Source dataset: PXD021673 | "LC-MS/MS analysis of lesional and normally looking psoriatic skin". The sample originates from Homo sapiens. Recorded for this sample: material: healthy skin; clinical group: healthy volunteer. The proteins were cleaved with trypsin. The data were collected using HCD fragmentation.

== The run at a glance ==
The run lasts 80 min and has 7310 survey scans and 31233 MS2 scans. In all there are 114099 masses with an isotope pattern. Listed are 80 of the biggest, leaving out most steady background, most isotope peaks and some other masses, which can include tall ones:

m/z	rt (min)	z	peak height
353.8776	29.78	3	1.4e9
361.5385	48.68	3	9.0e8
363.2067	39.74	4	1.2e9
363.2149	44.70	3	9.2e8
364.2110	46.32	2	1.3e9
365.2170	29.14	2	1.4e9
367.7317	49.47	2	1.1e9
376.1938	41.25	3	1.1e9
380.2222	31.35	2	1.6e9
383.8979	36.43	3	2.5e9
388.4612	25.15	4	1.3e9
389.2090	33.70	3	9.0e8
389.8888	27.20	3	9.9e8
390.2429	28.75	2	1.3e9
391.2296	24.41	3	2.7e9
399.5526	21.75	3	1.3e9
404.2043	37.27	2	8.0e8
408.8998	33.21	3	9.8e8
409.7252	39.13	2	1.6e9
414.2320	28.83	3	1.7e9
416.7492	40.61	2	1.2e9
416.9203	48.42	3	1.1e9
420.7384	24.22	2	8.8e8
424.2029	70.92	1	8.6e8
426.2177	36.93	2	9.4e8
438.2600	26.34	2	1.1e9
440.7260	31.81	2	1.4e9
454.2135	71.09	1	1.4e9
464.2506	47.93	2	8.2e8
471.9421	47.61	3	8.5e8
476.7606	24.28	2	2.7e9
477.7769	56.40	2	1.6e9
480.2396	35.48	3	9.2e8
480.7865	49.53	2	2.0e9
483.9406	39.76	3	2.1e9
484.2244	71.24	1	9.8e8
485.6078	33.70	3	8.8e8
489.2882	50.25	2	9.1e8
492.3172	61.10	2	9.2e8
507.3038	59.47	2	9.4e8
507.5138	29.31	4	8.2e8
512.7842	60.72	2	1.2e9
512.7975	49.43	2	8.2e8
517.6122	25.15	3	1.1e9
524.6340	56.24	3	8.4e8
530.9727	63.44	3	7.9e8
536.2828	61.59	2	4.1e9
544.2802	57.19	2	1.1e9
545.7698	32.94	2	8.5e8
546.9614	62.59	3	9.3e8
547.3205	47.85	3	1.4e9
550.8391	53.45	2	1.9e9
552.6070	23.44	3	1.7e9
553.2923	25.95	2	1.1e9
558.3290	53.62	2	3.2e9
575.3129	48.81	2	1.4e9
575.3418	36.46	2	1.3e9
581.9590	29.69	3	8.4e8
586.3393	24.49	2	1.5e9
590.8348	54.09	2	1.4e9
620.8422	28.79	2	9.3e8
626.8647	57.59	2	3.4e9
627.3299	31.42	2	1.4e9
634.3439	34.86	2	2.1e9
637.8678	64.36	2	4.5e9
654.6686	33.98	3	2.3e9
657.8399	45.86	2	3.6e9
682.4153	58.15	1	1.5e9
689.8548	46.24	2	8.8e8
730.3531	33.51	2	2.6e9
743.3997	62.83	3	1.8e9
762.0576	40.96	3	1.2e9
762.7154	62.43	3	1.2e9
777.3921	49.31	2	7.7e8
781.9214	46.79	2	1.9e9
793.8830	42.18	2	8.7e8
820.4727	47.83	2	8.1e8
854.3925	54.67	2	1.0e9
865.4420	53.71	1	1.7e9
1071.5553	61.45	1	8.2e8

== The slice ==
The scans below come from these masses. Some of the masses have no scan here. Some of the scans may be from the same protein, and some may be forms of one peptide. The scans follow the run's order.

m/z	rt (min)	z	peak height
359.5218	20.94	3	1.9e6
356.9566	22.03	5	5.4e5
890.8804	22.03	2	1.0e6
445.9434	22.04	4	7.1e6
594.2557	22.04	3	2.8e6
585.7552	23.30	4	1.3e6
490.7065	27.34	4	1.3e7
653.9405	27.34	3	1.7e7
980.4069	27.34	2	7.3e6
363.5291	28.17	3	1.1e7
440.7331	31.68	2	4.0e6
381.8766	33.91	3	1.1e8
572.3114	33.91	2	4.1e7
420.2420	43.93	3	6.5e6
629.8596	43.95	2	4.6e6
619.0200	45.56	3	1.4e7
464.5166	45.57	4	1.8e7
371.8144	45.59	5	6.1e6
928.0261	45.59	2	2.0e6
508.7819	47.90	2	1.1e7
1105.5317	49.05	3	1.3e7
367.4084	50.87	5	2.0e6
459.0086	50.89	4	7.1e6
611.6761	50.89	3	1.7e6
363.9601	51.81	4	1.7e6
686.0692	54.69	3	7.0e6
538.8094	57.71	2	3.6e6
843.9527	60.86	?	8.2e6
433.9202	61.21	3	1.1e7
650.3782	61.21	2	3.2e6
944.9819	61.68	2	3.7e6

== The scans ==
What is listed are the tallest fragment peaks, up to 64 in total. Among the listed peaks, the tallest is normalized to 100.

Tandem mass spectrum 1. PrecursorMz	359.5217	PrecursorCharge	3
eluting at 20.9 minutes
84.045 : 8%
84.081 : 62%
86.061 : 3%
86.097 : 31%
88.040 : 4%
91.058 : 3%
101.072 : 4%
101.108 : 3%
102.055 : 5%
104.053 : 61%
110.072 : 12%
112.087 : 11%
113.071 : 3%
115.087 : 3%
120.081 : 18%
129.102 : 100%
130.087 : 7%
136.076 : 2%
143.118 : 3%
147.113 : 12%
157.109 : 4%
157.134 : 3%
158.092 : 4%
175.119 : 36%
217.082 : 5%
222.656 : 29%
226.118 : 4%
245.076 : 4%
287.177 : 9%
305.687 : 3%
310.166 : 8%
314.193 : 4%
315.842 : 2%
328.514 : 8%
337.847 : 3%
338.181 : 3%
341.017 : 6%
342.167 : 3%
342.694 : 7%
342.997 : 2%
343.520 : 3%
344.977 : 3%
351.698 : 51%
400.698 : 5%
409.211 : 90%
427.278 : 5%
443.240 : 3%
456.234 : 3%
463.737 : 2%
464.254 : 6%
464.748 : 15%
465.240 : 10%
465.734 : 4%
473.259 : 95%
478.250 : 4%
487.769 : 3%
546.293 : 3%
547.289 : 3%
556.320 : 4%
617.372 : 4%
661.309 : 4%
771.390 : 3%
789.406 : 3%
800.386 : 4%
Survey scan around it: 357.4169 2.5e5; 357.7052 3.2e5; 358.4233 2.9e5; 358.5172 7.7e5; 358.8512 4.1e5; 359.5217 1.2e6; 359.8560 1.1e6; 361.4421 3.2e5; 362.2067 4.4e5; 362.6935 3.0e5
Possible peptides: {"MKDEELRR": "firm"}
From: Septin-5 (SEPTIN5, Q99719)
What each peak is:
473.259: y7²⁺
409.211: y6²⁺
84.081: imm. K-NH3
104.053: imm. M
351.698: y5²⁺
175.119: y1
86.097: imm. L/I
222.656: y3²⁺
464.748: y7-NH3²⁺
112.087: imm. R-NH3
287.177: y4²⁺
84.045: imm. E-H2O
342.694: y5-H2O²⁺
464.254: y7-H2O²⁺
217.082: DE-CO internal
400.698: y6-NH3²⁺
102.055: imm. E
427.278: y3-NH3
800.386: y6-NH3
245.076: DE internal
314.193: y2-NH3
556.320: y4-NH3
158.092: y1-NH3
88.040: imm. D
157.109: y1-H2O
101.108: imm. K
315.842: y7³⁺

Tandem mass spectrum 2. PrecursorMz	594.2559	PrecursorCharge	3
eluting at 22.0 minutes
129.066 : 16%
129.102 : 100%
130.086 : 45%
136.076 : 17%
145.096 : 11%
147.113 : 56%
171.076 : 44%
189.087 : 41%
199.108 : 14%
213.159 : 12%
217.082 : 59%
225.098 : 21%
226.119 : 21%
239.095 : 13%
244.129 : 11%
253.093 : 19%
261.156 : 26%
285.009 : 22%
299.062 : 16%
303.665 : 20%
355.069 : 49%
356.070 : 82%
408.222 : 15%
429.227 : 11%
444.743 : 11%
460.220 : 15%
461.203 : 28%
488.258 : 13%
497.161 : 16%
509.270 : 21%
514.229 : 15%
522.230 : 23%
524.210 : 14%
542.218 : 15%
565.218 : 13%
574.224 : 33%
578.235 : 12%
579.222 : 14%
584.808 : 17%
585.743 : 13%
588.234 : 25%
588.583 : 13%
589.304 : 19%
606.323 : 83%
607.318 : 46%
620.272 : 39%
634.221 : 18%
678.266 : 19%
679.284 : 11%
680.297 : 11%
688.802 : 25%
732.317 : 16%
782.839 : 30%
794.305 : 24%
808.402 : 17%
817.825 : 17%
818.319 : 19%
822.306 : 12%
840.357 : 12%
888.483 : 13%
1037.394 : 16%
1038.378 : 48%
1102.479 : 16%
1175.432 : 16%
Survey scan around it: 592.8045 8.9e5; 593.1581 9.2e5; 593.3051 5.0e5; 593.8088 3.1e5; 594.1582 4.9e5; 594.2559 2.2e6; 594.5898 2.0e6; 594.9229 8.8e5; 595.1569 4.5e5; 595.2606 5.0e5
Possible peptides: {"TDTSHHDQ(+0.98)DHPTFNK": "good"}
From: Alpha-1-antitrypsin (SERPINA1, P01009)
What each peak is:
129.102: y1-H2O
606.323: y5
217.082: b2
147.113: y1
1038.378: b9
130.086: y1-NH3
189.087: a2
620.272: y10²⁺
782.839: y13²⁺
261.156: y2
688.802: y11²⁺
794.305: b7
522.230: y13³⁺
509.270: y4
225.098: SH internal
303.665: y5²⁺
253.093: HD internal
818.319: b14²⁺ iso1
678.266: b12-H2O²⁺
817.825: b14²⁺
732.317: y12²⁺
1102.479: y9
1175.432: b10
497.161: HDQ(+0.98)D internal
542.218: b5
514.229: a5
460.220: PTFN internal
408.222: y3
524.210: b5-H2O
199.108: PT internal
588.583: p-NH3³⁺
840.357: y14²⁺
244.129: y2-NH3
679.284: b6

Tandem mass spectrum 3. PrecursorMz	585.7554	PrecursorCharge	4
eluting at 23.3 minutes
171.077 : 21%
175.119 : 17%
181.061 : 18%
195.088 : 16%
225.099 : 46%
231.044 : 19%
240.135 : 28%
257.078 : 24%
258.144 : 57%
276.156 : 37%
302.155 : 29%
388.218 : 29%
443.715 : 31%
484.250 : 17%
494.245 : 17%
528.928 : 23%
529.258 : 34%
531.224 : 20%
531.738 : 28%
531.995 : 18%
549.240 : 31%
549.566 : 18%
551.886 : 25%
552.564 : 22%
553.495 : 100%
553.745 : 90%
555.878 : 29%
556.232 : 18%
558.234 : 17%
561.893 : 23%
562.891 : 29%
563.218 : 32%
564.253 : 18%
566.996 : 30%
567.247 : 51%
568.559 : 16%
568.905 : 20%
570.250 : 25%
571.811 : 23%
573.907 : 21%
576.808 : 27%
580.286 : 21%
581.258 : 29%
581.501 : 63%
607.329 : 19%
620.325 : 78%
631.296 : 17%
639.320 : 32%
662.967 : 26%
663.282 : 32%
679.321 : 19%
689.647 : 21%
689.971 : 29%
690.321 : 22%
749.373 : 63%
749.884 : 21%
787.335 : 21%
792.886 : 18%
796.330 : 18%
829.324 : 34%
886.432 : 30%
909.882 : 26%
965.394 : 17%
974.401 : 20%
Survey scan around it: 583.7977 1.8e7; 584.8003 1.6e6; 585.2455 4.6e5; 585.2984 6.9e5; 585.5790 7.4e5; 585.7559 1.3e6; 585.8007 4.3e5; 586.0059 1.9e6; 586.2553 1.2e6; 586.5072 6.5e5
Possible peptides: {"SHRSYSC(+305.07)QVTHEGSTVEK": "speculative"}
From: Immunoglobulin lambda constant 2 (IGLC2, P0DOY2) (or a close relative), if the peptide is right
What each peak is:
620.325: y6
581.501: p-NH3⁴⁺
749.373: y7
258.144: y2-H2O
225.099: b2
276.156: y2
443.715: y8²⁺
886.432: y8
581.258: p-H2O⁴⁺
302.155: y6-NH3²⁺
974.401: b15-H2O²⁺
531.224: b11³⁺
796.330: b11²⁺
494.245: y9²⁺
631.296: b5

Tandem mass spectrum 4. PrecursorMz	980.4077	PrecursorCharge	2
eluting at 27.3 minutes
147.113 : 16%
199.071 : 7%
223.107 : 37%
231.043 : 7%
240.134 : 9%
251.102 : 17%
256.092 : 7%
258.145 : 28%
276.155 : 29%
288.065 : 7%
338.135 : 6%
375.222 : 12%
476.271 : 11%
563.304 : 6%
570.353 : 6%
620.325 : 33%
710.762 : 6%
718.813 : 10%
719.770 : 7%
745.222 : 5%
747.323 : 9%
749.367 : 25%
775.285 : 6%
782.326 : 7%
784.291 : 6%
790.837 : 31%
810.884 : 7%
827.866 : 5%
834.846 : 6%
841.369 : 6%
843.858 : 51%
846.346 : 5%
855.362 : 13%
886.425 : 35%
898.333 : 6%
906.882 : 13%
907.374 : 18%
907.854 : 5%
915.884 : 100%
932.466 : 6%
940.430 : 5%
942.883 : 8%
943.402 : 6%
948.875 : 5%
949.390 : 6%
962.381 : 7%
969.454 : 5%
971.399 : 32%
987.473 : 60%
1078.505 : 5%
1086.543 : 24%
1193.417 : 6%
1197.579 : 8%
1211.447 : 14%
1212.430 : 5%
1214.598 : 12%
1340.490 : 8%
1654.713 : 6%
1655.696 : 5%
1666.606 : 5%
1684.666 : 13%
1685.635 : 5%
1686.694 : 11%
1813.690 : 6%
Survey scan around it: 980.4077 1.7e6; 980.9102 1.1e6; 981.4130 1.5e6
Possible peptides: {"SYSC(+305.07)QVTHEGSTVEK": "good"}
From: Immunoglobulin lambda constant 2 (IGLC2, P0DOY2) (or a close relative)
What each peak is:
987.473: y9
223.107: a2
886.425: y8
620.325: y6
971.399: p-H2O²⁺
276.155: y2
258.145: y2-H2O
749.367: y7
1086.543: y10
251.102: b2
147.113: y1
1211.447: b8
1684.666: b13
855.362: y13²⁺
1214.598: y11
375.222: y3
476.271: y4
1197.579: y11-NH3
1340.490: b9
338.135: b3
784.291: b12-H2O²⁺
1813.690: b14
563.304: y5
846.346: y13-H2O²⁺
969.454: y9-H2O

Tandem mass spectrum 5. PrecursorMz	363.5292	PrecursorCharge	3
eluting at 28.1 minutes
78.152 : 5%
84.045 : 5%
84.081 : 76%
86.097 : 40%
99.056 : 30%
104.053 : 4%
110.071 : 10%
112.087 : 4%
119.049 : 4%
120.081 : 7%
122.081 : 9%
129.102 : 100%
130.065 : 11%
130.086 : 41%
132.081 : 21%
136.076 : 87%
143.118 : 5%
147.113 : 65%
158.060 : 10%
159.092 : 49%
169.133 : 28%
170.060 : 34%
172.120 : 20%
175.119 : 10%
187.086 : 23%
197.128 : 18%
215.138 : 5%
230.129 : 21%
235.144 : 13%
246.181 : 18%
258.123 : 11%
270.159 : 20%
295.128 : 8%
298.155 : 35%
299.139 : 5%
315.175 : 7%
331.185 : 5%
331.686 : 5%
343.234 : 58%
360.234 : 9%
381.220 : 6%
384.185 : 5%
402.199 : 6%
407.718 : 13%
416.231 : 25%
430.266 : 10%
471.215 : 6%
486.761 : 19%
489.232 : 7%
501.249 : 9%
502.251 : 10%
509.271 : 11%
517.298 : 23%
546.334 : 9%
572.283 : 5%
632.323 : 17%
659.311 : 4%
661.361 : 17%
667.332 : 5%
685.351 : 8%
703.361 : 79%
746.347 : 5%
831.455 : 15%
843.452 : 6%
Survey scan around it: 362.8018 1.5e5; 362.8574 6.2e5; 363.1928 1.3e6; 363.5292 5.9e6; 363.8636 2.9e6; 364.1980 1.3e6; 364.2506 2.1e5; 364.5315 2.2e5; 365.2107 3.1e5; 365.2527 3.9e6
Possible peptides: {"AWKADSSPVK": "firm"}
From: Immunoglobulin lambda constant 2 (IGLC2, P0DOY2) (or a close relative)
What each peak is:
129.102: y1-H2O
703.361: y7
84.081: imm. K-NH3
147.113: y1
343.234: y3
159.092: imm. W
130.086: y1-NH3
416.231: y8²⁺
517.298: y5
230.129: a2
172.120: y3²⁺
246.181: y2
632.323: y6
831.455: y8
407.718: y8-NH3²⁺
258.123: b2
509.271: y9²⁺
430.266: y4
685.351: y7-H2O
402.199: KADS internal
746.347: b7
572.283: b5
659.311: b6

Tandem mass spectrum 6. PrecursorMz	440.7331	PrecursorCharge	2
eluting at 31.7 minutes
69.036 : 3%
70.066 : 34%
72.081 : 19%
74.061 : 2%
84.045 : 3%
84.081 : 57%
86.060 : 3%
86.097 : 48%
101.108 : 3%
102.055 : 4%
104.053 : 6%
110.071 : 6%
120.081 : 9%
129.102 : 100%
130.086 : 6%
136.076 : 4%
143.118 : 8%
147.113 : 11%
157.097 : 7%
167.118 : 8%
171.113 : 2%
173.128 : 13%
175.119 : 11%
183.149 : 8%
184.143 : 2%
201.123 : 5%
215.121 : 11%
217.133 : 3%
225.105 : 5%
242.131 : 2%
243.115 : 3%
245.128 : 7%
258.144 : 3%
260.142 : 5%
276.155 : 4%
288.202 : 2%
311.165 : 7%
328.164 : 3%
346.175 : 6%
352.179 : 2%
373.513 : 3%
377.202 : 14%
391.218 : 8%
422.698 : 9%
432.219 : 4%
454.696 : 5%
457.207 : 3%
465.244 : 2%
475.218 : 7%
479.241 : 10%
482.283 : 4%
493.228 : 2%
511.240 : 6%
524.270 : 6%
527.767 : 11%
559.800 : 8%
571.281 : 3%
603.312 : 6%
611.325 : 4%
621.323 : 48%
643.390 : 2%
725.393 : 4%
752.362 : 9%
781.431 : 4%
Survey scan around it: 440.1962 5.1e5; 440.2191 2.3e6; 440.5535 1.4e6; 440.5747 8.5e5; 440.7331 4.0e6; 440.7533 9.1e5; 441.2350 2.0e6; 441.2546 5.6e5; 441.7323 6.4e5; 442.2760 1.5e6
Possible peptides: {"KMPFTEK": "firm"}
From: X-ray repair cross-complementing protein 6 (XRCC6, P12956)
What each peak is:
129.102: y1-H2O
84.081: imm. K-NH3
621.323: y5
70.066: imm. P
377.202: y3
147.113: y1
120.081: imm. F
752.362: y6
311.165: y5²⁺
475.218: PFTE internal
346.175: PFT internal
130.086: y1-NH3
104.053: imm. M
603.312: y5-H2O
524.270: y4
260.142: b2
102.055: imm. E
432.219: p-NH3²⁺
276.155: y2
243.115: b2-NH3
258.144: y2-H2O
101.108: a1
328.164: PFT-H2O internal
84.045: imm. E-H2O
242.131: b2-H2O
74.061: imm. T

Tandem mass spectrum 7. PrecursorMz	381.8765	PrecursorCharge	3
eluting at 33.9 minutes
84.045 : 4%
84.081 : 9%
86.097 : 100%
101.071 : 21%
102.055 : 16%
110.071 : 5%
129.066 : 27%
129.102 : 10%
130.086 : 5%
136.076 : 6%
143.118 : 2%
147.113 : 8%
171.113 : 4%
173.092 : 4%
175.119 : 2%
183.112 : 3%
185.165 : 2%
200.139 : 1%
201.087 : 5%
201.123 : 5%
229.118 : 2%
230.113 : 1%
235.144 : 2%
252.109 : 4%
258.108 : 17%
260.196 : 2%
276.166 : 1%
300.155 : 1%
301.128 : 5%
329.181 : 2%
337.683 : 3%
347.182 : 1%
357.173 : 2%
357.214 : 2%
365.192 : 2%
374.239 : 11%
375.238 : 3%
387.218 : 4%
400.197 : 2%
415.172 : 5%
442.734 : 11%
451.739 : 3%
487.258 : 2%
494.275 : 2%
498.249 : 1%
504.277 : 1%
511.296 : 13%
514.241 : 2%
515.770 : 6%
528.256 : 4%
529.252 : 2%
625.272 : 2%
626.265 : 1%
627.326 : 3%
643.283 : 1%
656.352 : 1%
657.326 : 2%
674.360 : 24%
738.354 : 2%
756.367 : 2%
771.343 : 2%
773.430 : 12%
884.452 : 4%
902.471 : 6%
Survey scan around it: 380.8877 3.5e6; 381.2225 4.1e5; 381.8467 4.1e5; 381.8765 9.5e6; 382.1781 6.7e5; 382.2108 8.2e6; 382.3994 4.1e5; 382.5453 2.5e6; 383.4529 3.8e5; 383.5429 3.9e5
Possible peptides: {"IGAEVYHNLK": "firm"}
From: Alpha-enolase (ENO1, P06733)
What each peak is:
86.097: imm. L/I
129.066: GA internal
674.360: y5
101.071: GA-CO internal
258.108: GAE internal
102.055: imm. E
511.296: y4
773.430: y6
442.734: y7-H2O²⁺
374.239: y3
129.102: y1-H2O
84.081: imm. K-NH3
147.113: y1
136.076: imm. Y
902.471: y7
515.770: y9²⁺
201.087: AE internal
201.123: EV-CO internal
415.172: YHN internal
130.086: y1-NH3
110.071: imm. H
301.128: YH internal
252.109: HN internal
173.092: AE-CO internal
528.256: YHNL internal
171.113: b2
84.045: imm. E-H2O
387.218: y6²⁺
337.683: y5²⁺
451.739: y7²⁺
487.258: y8²⁺
143.118: a2
260.196: y2
514.241: VYHN internal
357.173: GAEV internal
357.214: y3-NH3
400.197: VYH internal
229.118: EV internal
494.275: y4-NH3
365.192: HNL internal
300.155: AEV internal

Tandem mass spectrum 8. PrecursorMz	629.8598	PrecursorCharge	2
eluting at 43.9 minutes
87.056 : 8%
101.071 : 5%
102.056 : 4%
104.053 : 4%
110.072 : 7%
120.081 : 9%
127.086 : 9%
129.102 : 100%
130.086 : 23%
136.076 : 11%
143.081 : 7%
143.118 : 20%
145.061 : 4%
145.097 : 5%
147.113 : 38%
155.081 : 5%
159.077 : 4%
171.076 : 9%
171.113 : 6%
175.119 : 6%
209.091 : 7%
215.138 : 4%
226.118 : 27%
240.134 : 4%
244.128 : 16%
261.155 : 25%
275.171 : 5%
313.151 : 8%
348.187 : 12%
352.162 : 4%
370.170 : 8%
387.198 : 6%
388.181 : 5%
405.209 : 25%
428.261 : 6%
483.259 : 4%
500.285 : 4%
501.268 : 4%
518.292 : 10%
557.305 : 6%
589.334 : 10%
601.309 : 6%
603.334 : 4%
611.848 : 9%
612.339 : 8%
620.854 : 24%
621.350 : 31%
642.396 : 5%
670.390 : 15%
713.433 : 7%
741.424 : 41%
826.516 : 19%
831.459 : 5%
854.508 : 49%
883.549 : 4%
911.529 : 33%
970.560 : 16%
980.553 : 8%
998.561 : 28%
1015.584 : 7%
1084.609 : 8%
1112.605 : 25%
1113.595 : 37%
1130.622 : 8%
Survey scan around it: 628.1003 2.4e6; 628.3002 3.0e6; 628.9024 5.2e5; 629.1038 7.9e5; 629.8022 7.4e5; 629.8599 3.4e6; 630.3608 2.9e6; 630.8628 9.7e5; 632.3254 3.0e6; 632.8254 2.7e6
Possible peptides: {"ASLRELALGSNK": "firm"}
From: Ribonuclease inhibitor (RNH1, P13489)
What each peak is:
129.102: y1-H2O
854.508: b8
741.424: b7
147.113: y1
911.529: b9
621.350: p-NH3²⁺
998.561: b10
405.209: y4
1112.605: b11
261.155: y2
620.854: p-H2O²⁺
130.086: y1-NH3
143.118: LG-CO internal
826.516: a8
970.560: a10
244.128: y2-NH3
670.390: b6
348.187: y3
518.292: y5
589.334: y6
87.056: imm. N
1084.609: a11
980.553: b10-H2O
713.433: a7
557.305: b5
428.261: b4
171.113: LG internal
387.198: y4-H2O
642.396: a6
388.181: y4-NH3
831.459: y8
159.077: b2
501.268: y5-NH3
102.056: imm. E
500.285: y5-H2O
145.061: GS internal

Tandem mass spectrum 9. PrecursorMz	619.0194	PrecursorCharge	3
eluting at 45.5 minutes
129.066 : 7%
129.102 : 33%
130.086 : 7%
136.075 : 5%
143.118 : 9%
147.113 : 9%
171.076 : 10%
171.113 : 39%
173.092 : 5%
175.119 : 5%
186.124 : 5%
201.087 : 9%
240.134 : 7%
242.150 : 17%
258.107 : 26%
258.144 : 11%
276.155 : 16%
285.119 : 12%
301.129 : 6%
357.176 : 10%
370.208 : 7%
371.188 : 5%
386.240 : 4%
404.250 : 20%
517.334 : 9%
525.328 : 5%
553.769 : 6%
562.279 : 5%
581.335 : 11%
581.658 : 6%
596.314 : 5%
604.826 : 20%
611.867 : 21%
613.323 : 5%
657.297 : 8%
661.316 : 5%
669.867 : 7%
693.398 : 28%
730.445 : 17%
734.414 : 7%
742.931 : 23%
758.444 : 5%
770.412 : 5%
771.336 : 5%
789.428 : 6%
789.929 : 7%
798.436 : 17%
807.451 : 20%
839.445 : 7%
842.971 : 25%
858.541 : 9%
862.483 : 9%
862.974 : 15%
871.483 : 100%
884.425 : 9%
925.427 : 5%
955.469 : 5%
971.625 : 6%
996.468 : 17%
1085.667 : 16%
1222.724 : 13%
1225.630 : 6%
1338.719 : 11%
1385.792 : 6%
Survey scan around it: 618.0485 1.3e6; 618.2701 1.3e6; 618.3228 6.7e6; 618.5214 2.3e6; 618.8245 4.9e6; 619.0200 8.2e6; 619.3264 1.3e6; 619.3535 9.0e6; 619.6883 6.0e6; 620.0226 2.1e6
Relative to scan 7, the neutral mass is about 711.43 Da heavier. The peaks in common include scan 7's b2 and y1. Moved by the same mass, divided by the ion's charge: scan 7's y2 to 971.625 (y8 here), y3 to 1085.667 (y9 here), y4 to 1222.724 (y10 here), y5 to 1385.792 (y11 here), y5²⁺ to 693.398 (y11²⁺ here).
Possible peptides: {"IGAEVYHNLKNVIKEK": "firm"}
From: Alpha-enolase (ENO1, P06733)
What each peak is:
871.483: y15²⁺
171.113: b2
129.102: y1-H2O
693.398: y11²⁺
258.107: GAE internal
842.971: y14²⁺
742.931: y12²⁺
611.867: y10²⁺
404.250: y3
807.451: y13²⁺
730.445: y6
242.150: b3
1085.667: y9
276.155: y2
862.974: y15-NH3²⁺
1222.724: y10
258.144: y2-H2O
1338.719: b12
357.176: GAEV internal
517.334: y4
884.425: b8
143.118: a2
147.113: y1
862.483: y15-H2O²⁺
201.087: AE internal
858.541: y7
669.867: b12²⁺
734.414: y12-NH3²⁺
129.066: GA internal
130.086: y1-NH3
1385.792: y11
301.129: YH internal
971.625: y8
173.092: AE-CO internal
136.075: imm. Y
386.240: y3-H2O

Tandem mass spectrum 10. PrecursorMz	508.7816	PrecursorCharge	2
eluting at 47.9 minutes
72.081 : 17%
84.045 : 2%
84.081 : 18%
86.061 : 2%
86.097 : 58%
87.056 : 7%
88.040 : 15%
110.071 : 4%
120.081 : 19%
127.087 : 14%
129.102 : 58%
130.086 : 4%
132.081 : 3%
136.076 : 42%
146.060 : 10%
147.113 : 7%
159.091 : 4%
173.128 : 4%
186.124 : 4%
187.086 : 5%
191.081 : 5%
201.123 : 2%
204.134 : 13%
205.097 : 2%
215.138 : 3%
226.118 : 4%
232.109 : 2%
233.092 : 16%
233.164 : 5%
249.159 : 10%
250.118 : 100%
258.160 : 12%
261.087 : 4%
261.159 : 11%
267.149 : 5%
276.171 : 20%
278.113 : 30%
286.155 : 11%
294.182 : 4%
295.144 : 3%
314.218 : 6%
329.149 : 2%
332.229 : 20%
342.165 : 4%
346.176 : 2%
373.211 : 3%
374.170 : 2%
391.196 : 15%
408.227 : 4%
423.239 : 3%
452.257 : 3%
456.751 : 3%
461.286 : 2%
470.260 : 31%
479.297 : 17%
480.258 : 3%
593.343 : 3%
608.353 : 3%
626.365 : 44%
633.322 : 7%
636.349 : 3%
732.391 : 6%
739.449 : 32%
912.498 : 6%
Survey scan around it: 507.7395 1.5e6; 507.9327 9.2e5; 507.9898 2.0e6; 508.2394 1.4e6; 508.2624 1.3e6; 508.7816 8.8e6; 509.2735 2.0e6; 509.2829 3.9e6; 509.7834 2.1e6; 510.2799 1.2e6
Possible peptides: {"NYIFFKGK": "firm"}
From: Alpha-1-antitrypsin (SERPINA1, P01009)
What each peak is:
250.118: a2
86.097: imm. L/I
129.102: y1-H2O
626.365: y5
136.076: imm. Y
739.449: y6
278.113: b2
332.229: y3
276.171: FK internal
120.081: imm. F
84.081: imm. K-NH3
479.297: y4
391.196: b3
204.134: y2
261.159: IF internal
87.056: a1
147.113: y1
314.218: y3-H2O
233.164: IF-CO internal
267.149: FF-CO internal
186.124: y2-H2O
130.086: y1-NH3
408.227: IFF internal
261.087: b2-NH3
480.258: FFKG internal
295.144: FF internal
423.239: FFK internal
461.286: y4-H2O
374.170: b3-NH3

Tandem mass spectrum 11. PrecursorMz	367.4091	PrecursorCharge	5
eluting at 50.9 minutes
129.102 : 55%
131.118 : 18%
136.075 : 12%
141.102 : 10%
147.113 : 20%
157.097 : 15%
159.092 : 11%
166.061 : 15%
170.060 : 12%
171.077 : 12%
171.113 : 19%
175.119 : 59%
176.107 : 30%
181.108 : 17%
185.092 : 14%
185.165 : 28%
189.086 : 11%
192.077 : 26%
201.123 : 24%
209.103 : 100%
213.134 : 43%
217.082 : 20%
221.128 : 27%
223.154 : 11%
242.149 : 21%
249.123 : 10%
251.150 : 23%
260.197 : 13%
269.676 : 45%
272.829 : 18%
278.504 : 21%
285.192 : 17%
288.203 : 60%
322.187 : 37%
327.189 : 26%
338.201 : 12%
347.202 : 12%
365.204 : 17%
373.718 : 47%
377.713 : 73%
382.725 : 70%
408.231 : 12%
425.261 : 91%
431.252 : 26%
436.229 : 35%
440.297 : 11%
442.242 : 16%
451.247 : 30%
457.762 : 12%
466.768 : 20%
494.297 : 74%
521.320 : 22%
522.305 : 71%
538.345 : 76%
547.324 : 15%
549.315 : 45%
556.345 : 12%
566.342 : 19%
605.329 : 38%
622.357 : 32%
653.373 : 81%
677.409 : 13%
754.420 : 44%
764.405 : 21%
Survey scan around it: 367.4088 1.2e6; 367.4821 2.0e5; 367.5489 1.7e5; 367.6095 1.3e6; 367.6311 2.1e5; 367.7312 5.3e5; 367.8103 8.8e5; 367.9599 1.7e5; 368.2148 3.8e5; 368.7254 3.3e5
Possible peptides: {"AHLNIKSPAFTDLHLR": "firm"}
From: Apolipoprotein B-100 (APOB, P04114)
What each peak is:
209.103: b2
425.261: y3
653.373: y5
538.345: y4
377.713: y6²⁺
382.725: b7²⁺
288.203: y2
175.119: y1
373.718: b7-H2O²⁺
269.676: y4²⁺
549.315: b5
754.420: y6
213.134: y3²⁺
322.187: b3
436.229: b4
451.247: y7²⁺
221.128: FT-CO internal
431.252: b8²⁺
327.189: y5²⁺
251.150: HL internal
521.320: y4-NH3
764.405: b14-H2O²⁺
217.082: TD internal
466.768: b9²⁺
181.108: a2
442.242: y7-H2O²⁺
157.097: SP-CO internal
185.092: SP internal
677.409: b6
408.231: y3-NH3
457.762: b9-H2O²⁺
223.154: HL-CO internal
189.086: TD-CO internal
249.123: FT internal

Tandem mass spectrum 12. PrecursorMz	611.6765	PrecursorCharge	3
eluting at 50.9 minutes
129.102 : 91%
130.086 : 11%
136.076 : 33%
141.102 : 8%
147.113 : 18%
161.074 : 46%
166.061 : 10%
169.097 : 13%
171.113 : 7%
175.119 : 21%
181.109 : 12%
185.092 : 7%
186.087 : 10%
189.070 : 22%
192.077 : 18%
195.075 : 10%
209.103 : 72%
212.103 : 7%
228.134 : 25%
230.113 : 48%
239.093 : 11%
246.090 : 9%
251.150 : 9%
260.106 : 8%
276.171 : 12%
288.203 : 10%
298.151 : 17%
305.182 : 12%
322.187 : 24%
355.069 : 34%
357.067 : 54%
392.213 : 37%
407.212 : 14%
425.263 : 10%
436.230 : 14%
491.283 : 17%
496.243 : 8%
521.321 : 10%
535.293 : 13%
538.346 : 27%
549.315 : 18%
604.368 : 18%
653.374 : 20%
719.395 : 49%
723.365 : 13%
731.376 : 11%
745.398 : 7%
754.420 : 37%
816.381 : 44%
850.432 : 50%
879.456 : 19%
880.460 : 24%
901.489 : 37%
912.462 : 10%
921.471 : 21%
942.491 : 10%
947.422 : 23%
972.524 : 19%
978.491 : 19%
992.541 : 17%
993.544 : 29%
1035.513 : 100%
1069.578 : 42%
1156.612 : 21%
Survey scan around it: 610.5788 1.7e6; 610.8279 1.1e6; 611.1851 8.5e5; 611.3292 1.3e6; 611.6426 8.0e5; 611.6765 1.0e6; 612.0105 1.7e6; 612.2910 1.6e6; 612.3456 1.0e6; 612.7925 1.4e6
Same neutral mass as scan 11, in a different charge state and at about the same time. The peaks in common include scan 11's b4, b5, y1, y2, y3, y4, y5 and y6.
Possible peptides: {"AHLNIKSPAFTDLHLR": "firm"}
From: Apolipoprotein B-100 (APOB, P04114)
What each peak is:
209.103: b2
1069.578: y9
754.420: y6
901.489: y7
538.346: y4
322.187: b3
175.119: y1
1156.612: y10
653.374: y5
972.524: y8
549.315: b5
436.230: b4
535.293: y9²⁺
181.109: a2
425.263: y3
288.203: y2
521.321: y4-NH3
Likely co-fragmented peptide: GMGGAMDLVSSAK (2+), giving y1 147.113, b2 189.070, b3 246.090, y3 305.182, y4 392.213, y5 491.283, y6 604.368, y7 719.395, y8 850.432, y9 921.471, y10 978.491, y11 1035.513

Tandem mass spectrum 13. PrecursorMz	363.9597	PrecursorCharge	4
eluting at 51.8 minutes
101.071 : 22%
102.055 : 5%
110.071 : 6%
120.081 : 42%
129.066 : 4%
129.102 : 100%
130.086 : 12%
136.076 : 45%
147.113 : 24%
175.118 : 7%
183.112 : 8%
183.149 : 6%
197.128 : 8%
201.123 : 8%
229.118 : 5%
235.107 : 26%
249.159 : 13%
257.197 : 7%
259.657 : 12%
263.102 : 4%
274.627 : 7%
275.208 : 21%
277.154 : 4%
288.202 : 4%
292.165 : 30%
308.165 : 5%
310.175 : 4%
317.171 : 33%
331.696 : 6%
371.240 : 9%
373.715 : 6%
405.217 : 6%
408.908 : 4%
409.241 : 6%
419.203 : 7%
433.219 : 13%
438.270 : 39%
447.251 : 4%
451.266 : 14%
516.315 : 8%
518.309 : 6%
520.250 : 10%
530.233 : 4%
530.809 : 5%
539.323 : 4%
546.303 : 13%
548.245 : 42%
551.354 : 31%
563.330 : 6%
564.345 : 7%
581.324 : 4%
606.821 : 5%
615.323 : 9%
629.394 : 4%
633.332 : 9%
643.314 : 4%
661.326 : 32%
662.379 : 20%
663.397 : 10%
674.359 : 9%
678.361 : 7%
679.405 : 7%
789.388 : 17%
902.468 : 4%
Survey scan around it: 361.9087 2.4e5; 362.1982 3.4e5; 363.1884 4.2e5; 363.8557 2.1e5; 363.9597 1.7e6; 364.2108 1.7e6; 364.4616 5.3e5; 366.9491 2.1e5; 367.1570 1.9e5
Possible peptides: {"LDFREIQIYKK": "firm"}
From: Apolipoprotein B-100 (APOB, P04114)
What each peak is:
129.102: y1-H2O
136.076: imm. Y
548.245: DFRE internal
120.081: imm. F
438.270: y3
661.326: b5
551.354: y4
147.113: y1
101.071: imm. Q
275.208: y2
662.379: y5-NH3
433.219: FRE internal
546.303: FREI internal
130.086: y1-NH3
633.332: a5
201.123: a2
419.203: DFR internal
679.405: y5
257.197: y2-H2O
331.696: y5-NH3²⁺
409.241: y9³⁺ iso1
229.118: b2
530.809: y8-NH3²⁺
102.055: imm. E
902.468: b7
447.251: y10³⁺
408.908: y9³⁺
539.323: y8²⁺
643.314: b5-H2O

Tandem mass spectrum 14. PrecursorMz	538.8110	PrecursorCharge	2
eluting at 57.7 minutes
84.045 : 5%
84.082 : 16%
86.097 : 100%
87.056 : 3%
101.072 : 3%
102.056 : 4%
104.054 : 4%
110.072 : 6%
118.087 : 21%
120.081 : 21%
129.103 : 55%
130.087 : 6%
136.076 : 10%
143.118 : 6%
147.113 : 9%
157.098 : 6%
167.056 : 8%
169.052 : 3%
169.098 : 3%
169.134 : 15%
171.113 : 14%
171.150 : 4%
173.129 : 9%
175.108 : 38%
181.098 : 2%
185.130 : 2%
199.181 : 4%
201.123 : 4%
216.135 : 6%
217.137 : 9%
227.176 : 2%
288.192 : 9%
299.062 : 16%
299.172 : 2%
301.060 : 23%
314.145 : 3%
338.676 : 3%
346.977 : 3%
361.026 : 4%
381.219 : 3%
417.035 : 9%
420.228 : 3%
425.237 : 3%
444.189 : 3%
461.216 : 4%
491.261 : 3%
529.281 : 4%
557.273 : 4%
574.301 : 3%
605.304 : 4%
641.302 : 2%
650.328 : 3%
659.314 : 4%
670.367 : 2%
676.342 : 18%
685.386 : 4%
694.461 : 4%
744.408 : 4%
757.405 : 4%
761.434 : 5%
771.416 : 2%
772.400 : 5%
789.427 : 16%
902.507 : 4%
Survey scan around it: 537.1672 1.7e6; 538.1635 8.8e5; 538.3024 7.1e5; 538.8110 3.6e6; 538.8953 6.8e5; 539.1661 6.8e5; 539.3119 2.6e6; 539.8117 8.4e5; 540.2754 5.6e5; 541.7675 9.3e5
Possible peptides: {"SKFGANAILGV": "firm"}
From: Alpha-enolase (ENO1, P06733) (or a close relative)
What each peak is:
86.097: imm. L/I
175.108: y2
120.081: imm. F
118.087: y1
676.342: b7
84.082: imm. K-NH3
789.427: b8
171.113: LG internal
288.192: y3
143.118: LG-CO internal
157.098: y2-H2O
216.135: b2
772.400: b8-NH3
761.434: a8
199.181: IL-CO internal
659.314: b7-NH3
605.304: b6
902.507: b9
314.145: GANA internal
420.228: b4
338.676: b7²⁺
87.056: imm. N
491.261: b5
227.176: IL internal
299.172: NAI internal
771.416: b8-H2O
185.130: AI internal

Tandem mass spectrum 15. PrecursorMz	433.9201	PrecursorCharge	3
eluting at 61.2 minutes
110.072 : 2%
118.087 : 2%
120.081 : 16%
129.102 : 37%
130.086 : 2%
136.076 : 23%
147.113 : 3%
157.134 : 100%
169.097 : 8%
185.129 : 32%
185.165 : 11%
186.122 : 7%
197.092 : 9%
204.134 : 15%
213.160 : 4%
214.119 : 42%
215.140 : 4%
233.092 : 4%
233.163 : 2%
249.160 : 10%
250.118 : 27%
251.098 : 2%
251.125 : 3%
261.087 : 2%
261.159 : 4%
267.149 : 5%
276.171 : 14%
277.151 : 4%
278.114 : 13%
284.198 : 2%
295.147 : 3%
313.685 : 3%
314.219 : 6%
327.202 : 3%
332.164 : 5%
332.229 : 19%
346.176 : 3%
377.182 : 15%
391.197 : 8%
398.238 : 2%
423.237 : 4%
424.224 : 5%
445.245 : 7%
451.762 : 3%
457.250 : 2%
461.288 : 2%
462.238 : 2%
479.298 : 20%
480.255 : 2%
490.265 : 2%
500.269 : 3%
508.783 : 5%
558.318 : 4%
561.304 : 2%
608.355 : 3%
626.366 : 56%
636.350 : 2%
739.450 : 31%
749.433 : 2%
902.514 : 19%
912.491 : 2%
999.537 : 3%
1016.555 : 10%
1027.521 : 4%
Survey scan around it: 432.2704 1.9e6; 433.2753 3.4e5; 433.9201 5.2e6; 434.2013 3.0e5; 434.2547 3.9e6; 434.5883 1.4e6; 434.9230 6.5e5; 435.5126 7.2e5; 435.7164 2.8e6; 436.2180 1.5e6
Relative to scan 10, this peptide measures about 283.19 Da heavier. Shared peaks include that scan's y1, y2, y3, y4, y5 and y6. Shifted by that mass: scan 10's b2 to 561.304 (b5 here).
Possible peptides: {"ALVNYIFFKGK": "firm"}
From: Alpha-1-antitrypsin (SERPINA1, P01009)
What each peak is:
157.134: a2
626.366: y5
214.119: VN internal
129.102: y1-H2O
185.129: b2
739.450: y6
250.118: NY-CO internal
136.076: imm. Y
479.298: y4
902.514: y7
332.229: y3
120.081: imm. F
204.134: y2
377.182: VNY internal
276.171: FK internal
278.114: NY internal
185.165: LV-CO internal
1016.555: y8
391.197: NYI internal
186.122: y2-H2O
314.219: y3-H2O
508.783: y8²⁺
424.224: YIF internal
267.149: FF-CO internal
261.159: IF internal
423.237: FFK internal
213.160: LV internal
558.318: y9²⁺
327.202: LVN internal
295.147: FF internal
500.269: y8-NH3²⁺
147.113: y1
999.537: y8-NH3
313.685: y5²⁺
451.762: y7²⁺
233.163: IF-CO internal
561.304: b5
461.288: y4-H2O
490.265: LVNY internal
130.086: y1-NH3
398.238: b4
284.198: b3

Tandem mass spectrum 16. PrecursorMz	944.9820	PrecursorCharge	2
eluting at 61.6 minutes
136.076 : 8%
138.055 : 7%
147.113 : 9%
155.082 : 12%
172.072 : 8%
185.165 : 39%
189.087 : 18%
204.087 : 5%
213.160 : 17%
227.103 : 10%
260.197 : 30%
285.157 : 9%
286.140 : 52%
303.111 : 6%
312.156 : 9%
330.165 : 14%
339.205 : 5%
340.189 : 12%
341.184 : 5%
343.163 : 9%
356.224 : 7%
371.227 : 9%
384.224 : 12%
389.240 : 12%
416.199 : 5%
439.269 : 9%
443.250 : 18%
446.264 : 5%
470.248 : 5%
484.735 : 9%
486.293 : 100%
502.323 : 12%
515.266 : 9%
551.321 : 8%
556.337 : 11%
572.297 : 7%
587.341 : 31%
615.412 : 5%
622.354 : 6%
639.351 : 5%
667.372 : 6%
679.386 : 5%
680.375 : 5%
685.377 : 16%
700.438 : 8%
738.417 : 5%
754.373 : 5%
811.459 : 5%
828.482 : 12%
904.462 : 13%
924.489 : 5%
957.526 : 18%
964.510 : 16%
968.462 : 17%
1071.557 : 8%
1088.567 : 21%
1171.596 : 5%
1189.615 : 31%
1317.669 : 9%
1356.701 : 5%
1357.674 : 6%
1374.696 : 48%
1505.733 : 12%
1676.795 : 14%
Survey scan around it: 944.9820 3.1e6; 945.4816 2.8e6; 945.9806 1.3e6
Possible peptides: {"VIGNMGQTMEQLTPELK": "firm"}
From: Apolipoprotein B-100 (APOB, P04114)
What each peak is:
486.293: y4
1374.696: y12
185.165: a2
1189.615: y10
587.341: y5
260.197: y2
1088.567: y9
957.526: y8
213.160: b2
1676.795: y15
340.189: PEL internal
389.240: y3
1505.733: y13
384.224: b4
828.482: y7
227.103: PE internal
371.227: y3-H2O
515.266: b5
1317.669: y11
285.157: IGN internal
147.113: y1
172.072: GN internal
303.111: GNM internal
1357.674: y12-NH3
811.459: y7-NH3
416.199: IGNM internal
1171.596: y10-H2O

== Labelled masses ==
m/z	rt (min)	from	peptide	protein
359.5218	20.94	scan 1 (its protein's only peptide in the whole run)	MKDEELRR	SEPTIN5 (rests on one peptide)
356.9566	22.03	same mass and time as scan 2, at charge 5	TDTSHHDQ(+0.98)DHPTFNK	SERPINA1
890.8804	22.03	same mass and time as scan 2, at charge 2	TDTSHHDQ(+0.98)DHPTFNK	SERPINA1
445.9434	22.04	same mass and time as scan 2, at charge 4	TDTSHHDQ(+0.98)DHPTFNK	SERPINA1
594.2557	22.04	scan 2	TDTSHHDQ(+0.98)DHPTFNK	SERPINA1
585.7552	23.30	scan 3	SHRSYSC(+305.07)QVTHEGSTVEK (only a guess)	IGLC2 (or a close relative), if the peptide is right
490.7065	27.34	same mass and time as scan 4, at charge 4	SYSC(+305.07)QVTHEGSTVEK	IGLC2 (or a close relative)
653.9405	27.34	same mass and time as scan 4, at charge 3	SYSC(+305.07)QVTHEGSTVEK	IGLC2 (or a close relative)
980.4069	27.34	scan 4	SYSC(+305.07)QVTHEGSTVEK	IGLC2 (or a close relative)
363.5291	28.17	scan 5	AWKADSSPVK	IGLC2 (or a close relative)
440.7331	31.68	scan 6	KMPFTEK	XRCC6
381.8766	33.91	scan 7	IGAEVYHNLK	ENO1
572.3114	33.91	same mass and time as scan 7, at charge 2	IGAEVYHNLK	ENO1
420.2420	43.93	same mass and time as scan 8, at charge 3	ASLRELALGSNK	RNH1
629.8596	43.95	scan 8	ASLRELALGSNK	RNH1
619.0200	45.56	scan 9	IGAEVYHNLKNVIKEK	ENO1
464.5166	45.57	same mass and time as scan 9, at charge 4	IGAEVYHNLKNVIKEK	ENO1
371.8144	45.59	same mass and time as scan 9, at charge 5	IGAEVYHNLKNVIKEK	ENO1
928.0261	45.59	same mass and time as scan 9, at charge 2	IGAEVYHNLKNVIKEK	ENO1
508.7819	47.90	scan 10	NYIFFKGK	SERPINA1
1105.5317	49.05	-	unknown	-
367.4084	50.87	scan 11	AHLNIKSPAFTDLHLR	APOB
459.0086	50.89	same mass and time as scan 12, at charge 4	AHLNIKSPAFTDLHLR	APOB
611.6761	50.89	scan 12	AHLNIKSPAFTDLHLR	APOB
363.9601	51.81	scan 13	LDFREIQIYKK	APOB
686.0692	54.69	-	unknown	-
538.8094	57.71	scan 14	SKFGANAILGV	ENO1 (or a close relative)
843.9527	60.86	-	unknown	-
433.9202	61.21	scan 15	ALVNYIFFKGK	SERPINA1
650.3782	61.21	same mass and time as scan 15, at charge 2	ALVNYIFFKGK	SERPINA1
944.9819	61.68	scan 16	VIGNMGQTMEQLTPELK	APOB

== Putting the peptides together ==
- Scans 2, 10 and 15: 3 peptides of Alpha-1-antitrypsin (SERPINA1, P01009). These scans cover residues 35-49 and 207-217 of its 418 residues.
- Scans 4 and 5: 2 peptides of Immunoglobulin lambda constant 2 (IGLC2, P0DOY2). These scans cover residues 41-50 and 84-98 of its 106 residues. Each could also come from a close relative. Scan 3 may belong here too.
- Scans 7, 9 and 14: 3 peptides of Alpha-enolase (ENO1, P06733). These scans cover residues 104-114 and 184-199 of its 434 residues. 1 of the peptides could also come from a close relative.
- Scans 11, 12, 13 and 16: 3 peptides of Apolipoprotein B-100 (APOB, P04114). These scans cover residues 491-507, 3763-3773 and 3974-3989 of its 4563 residues.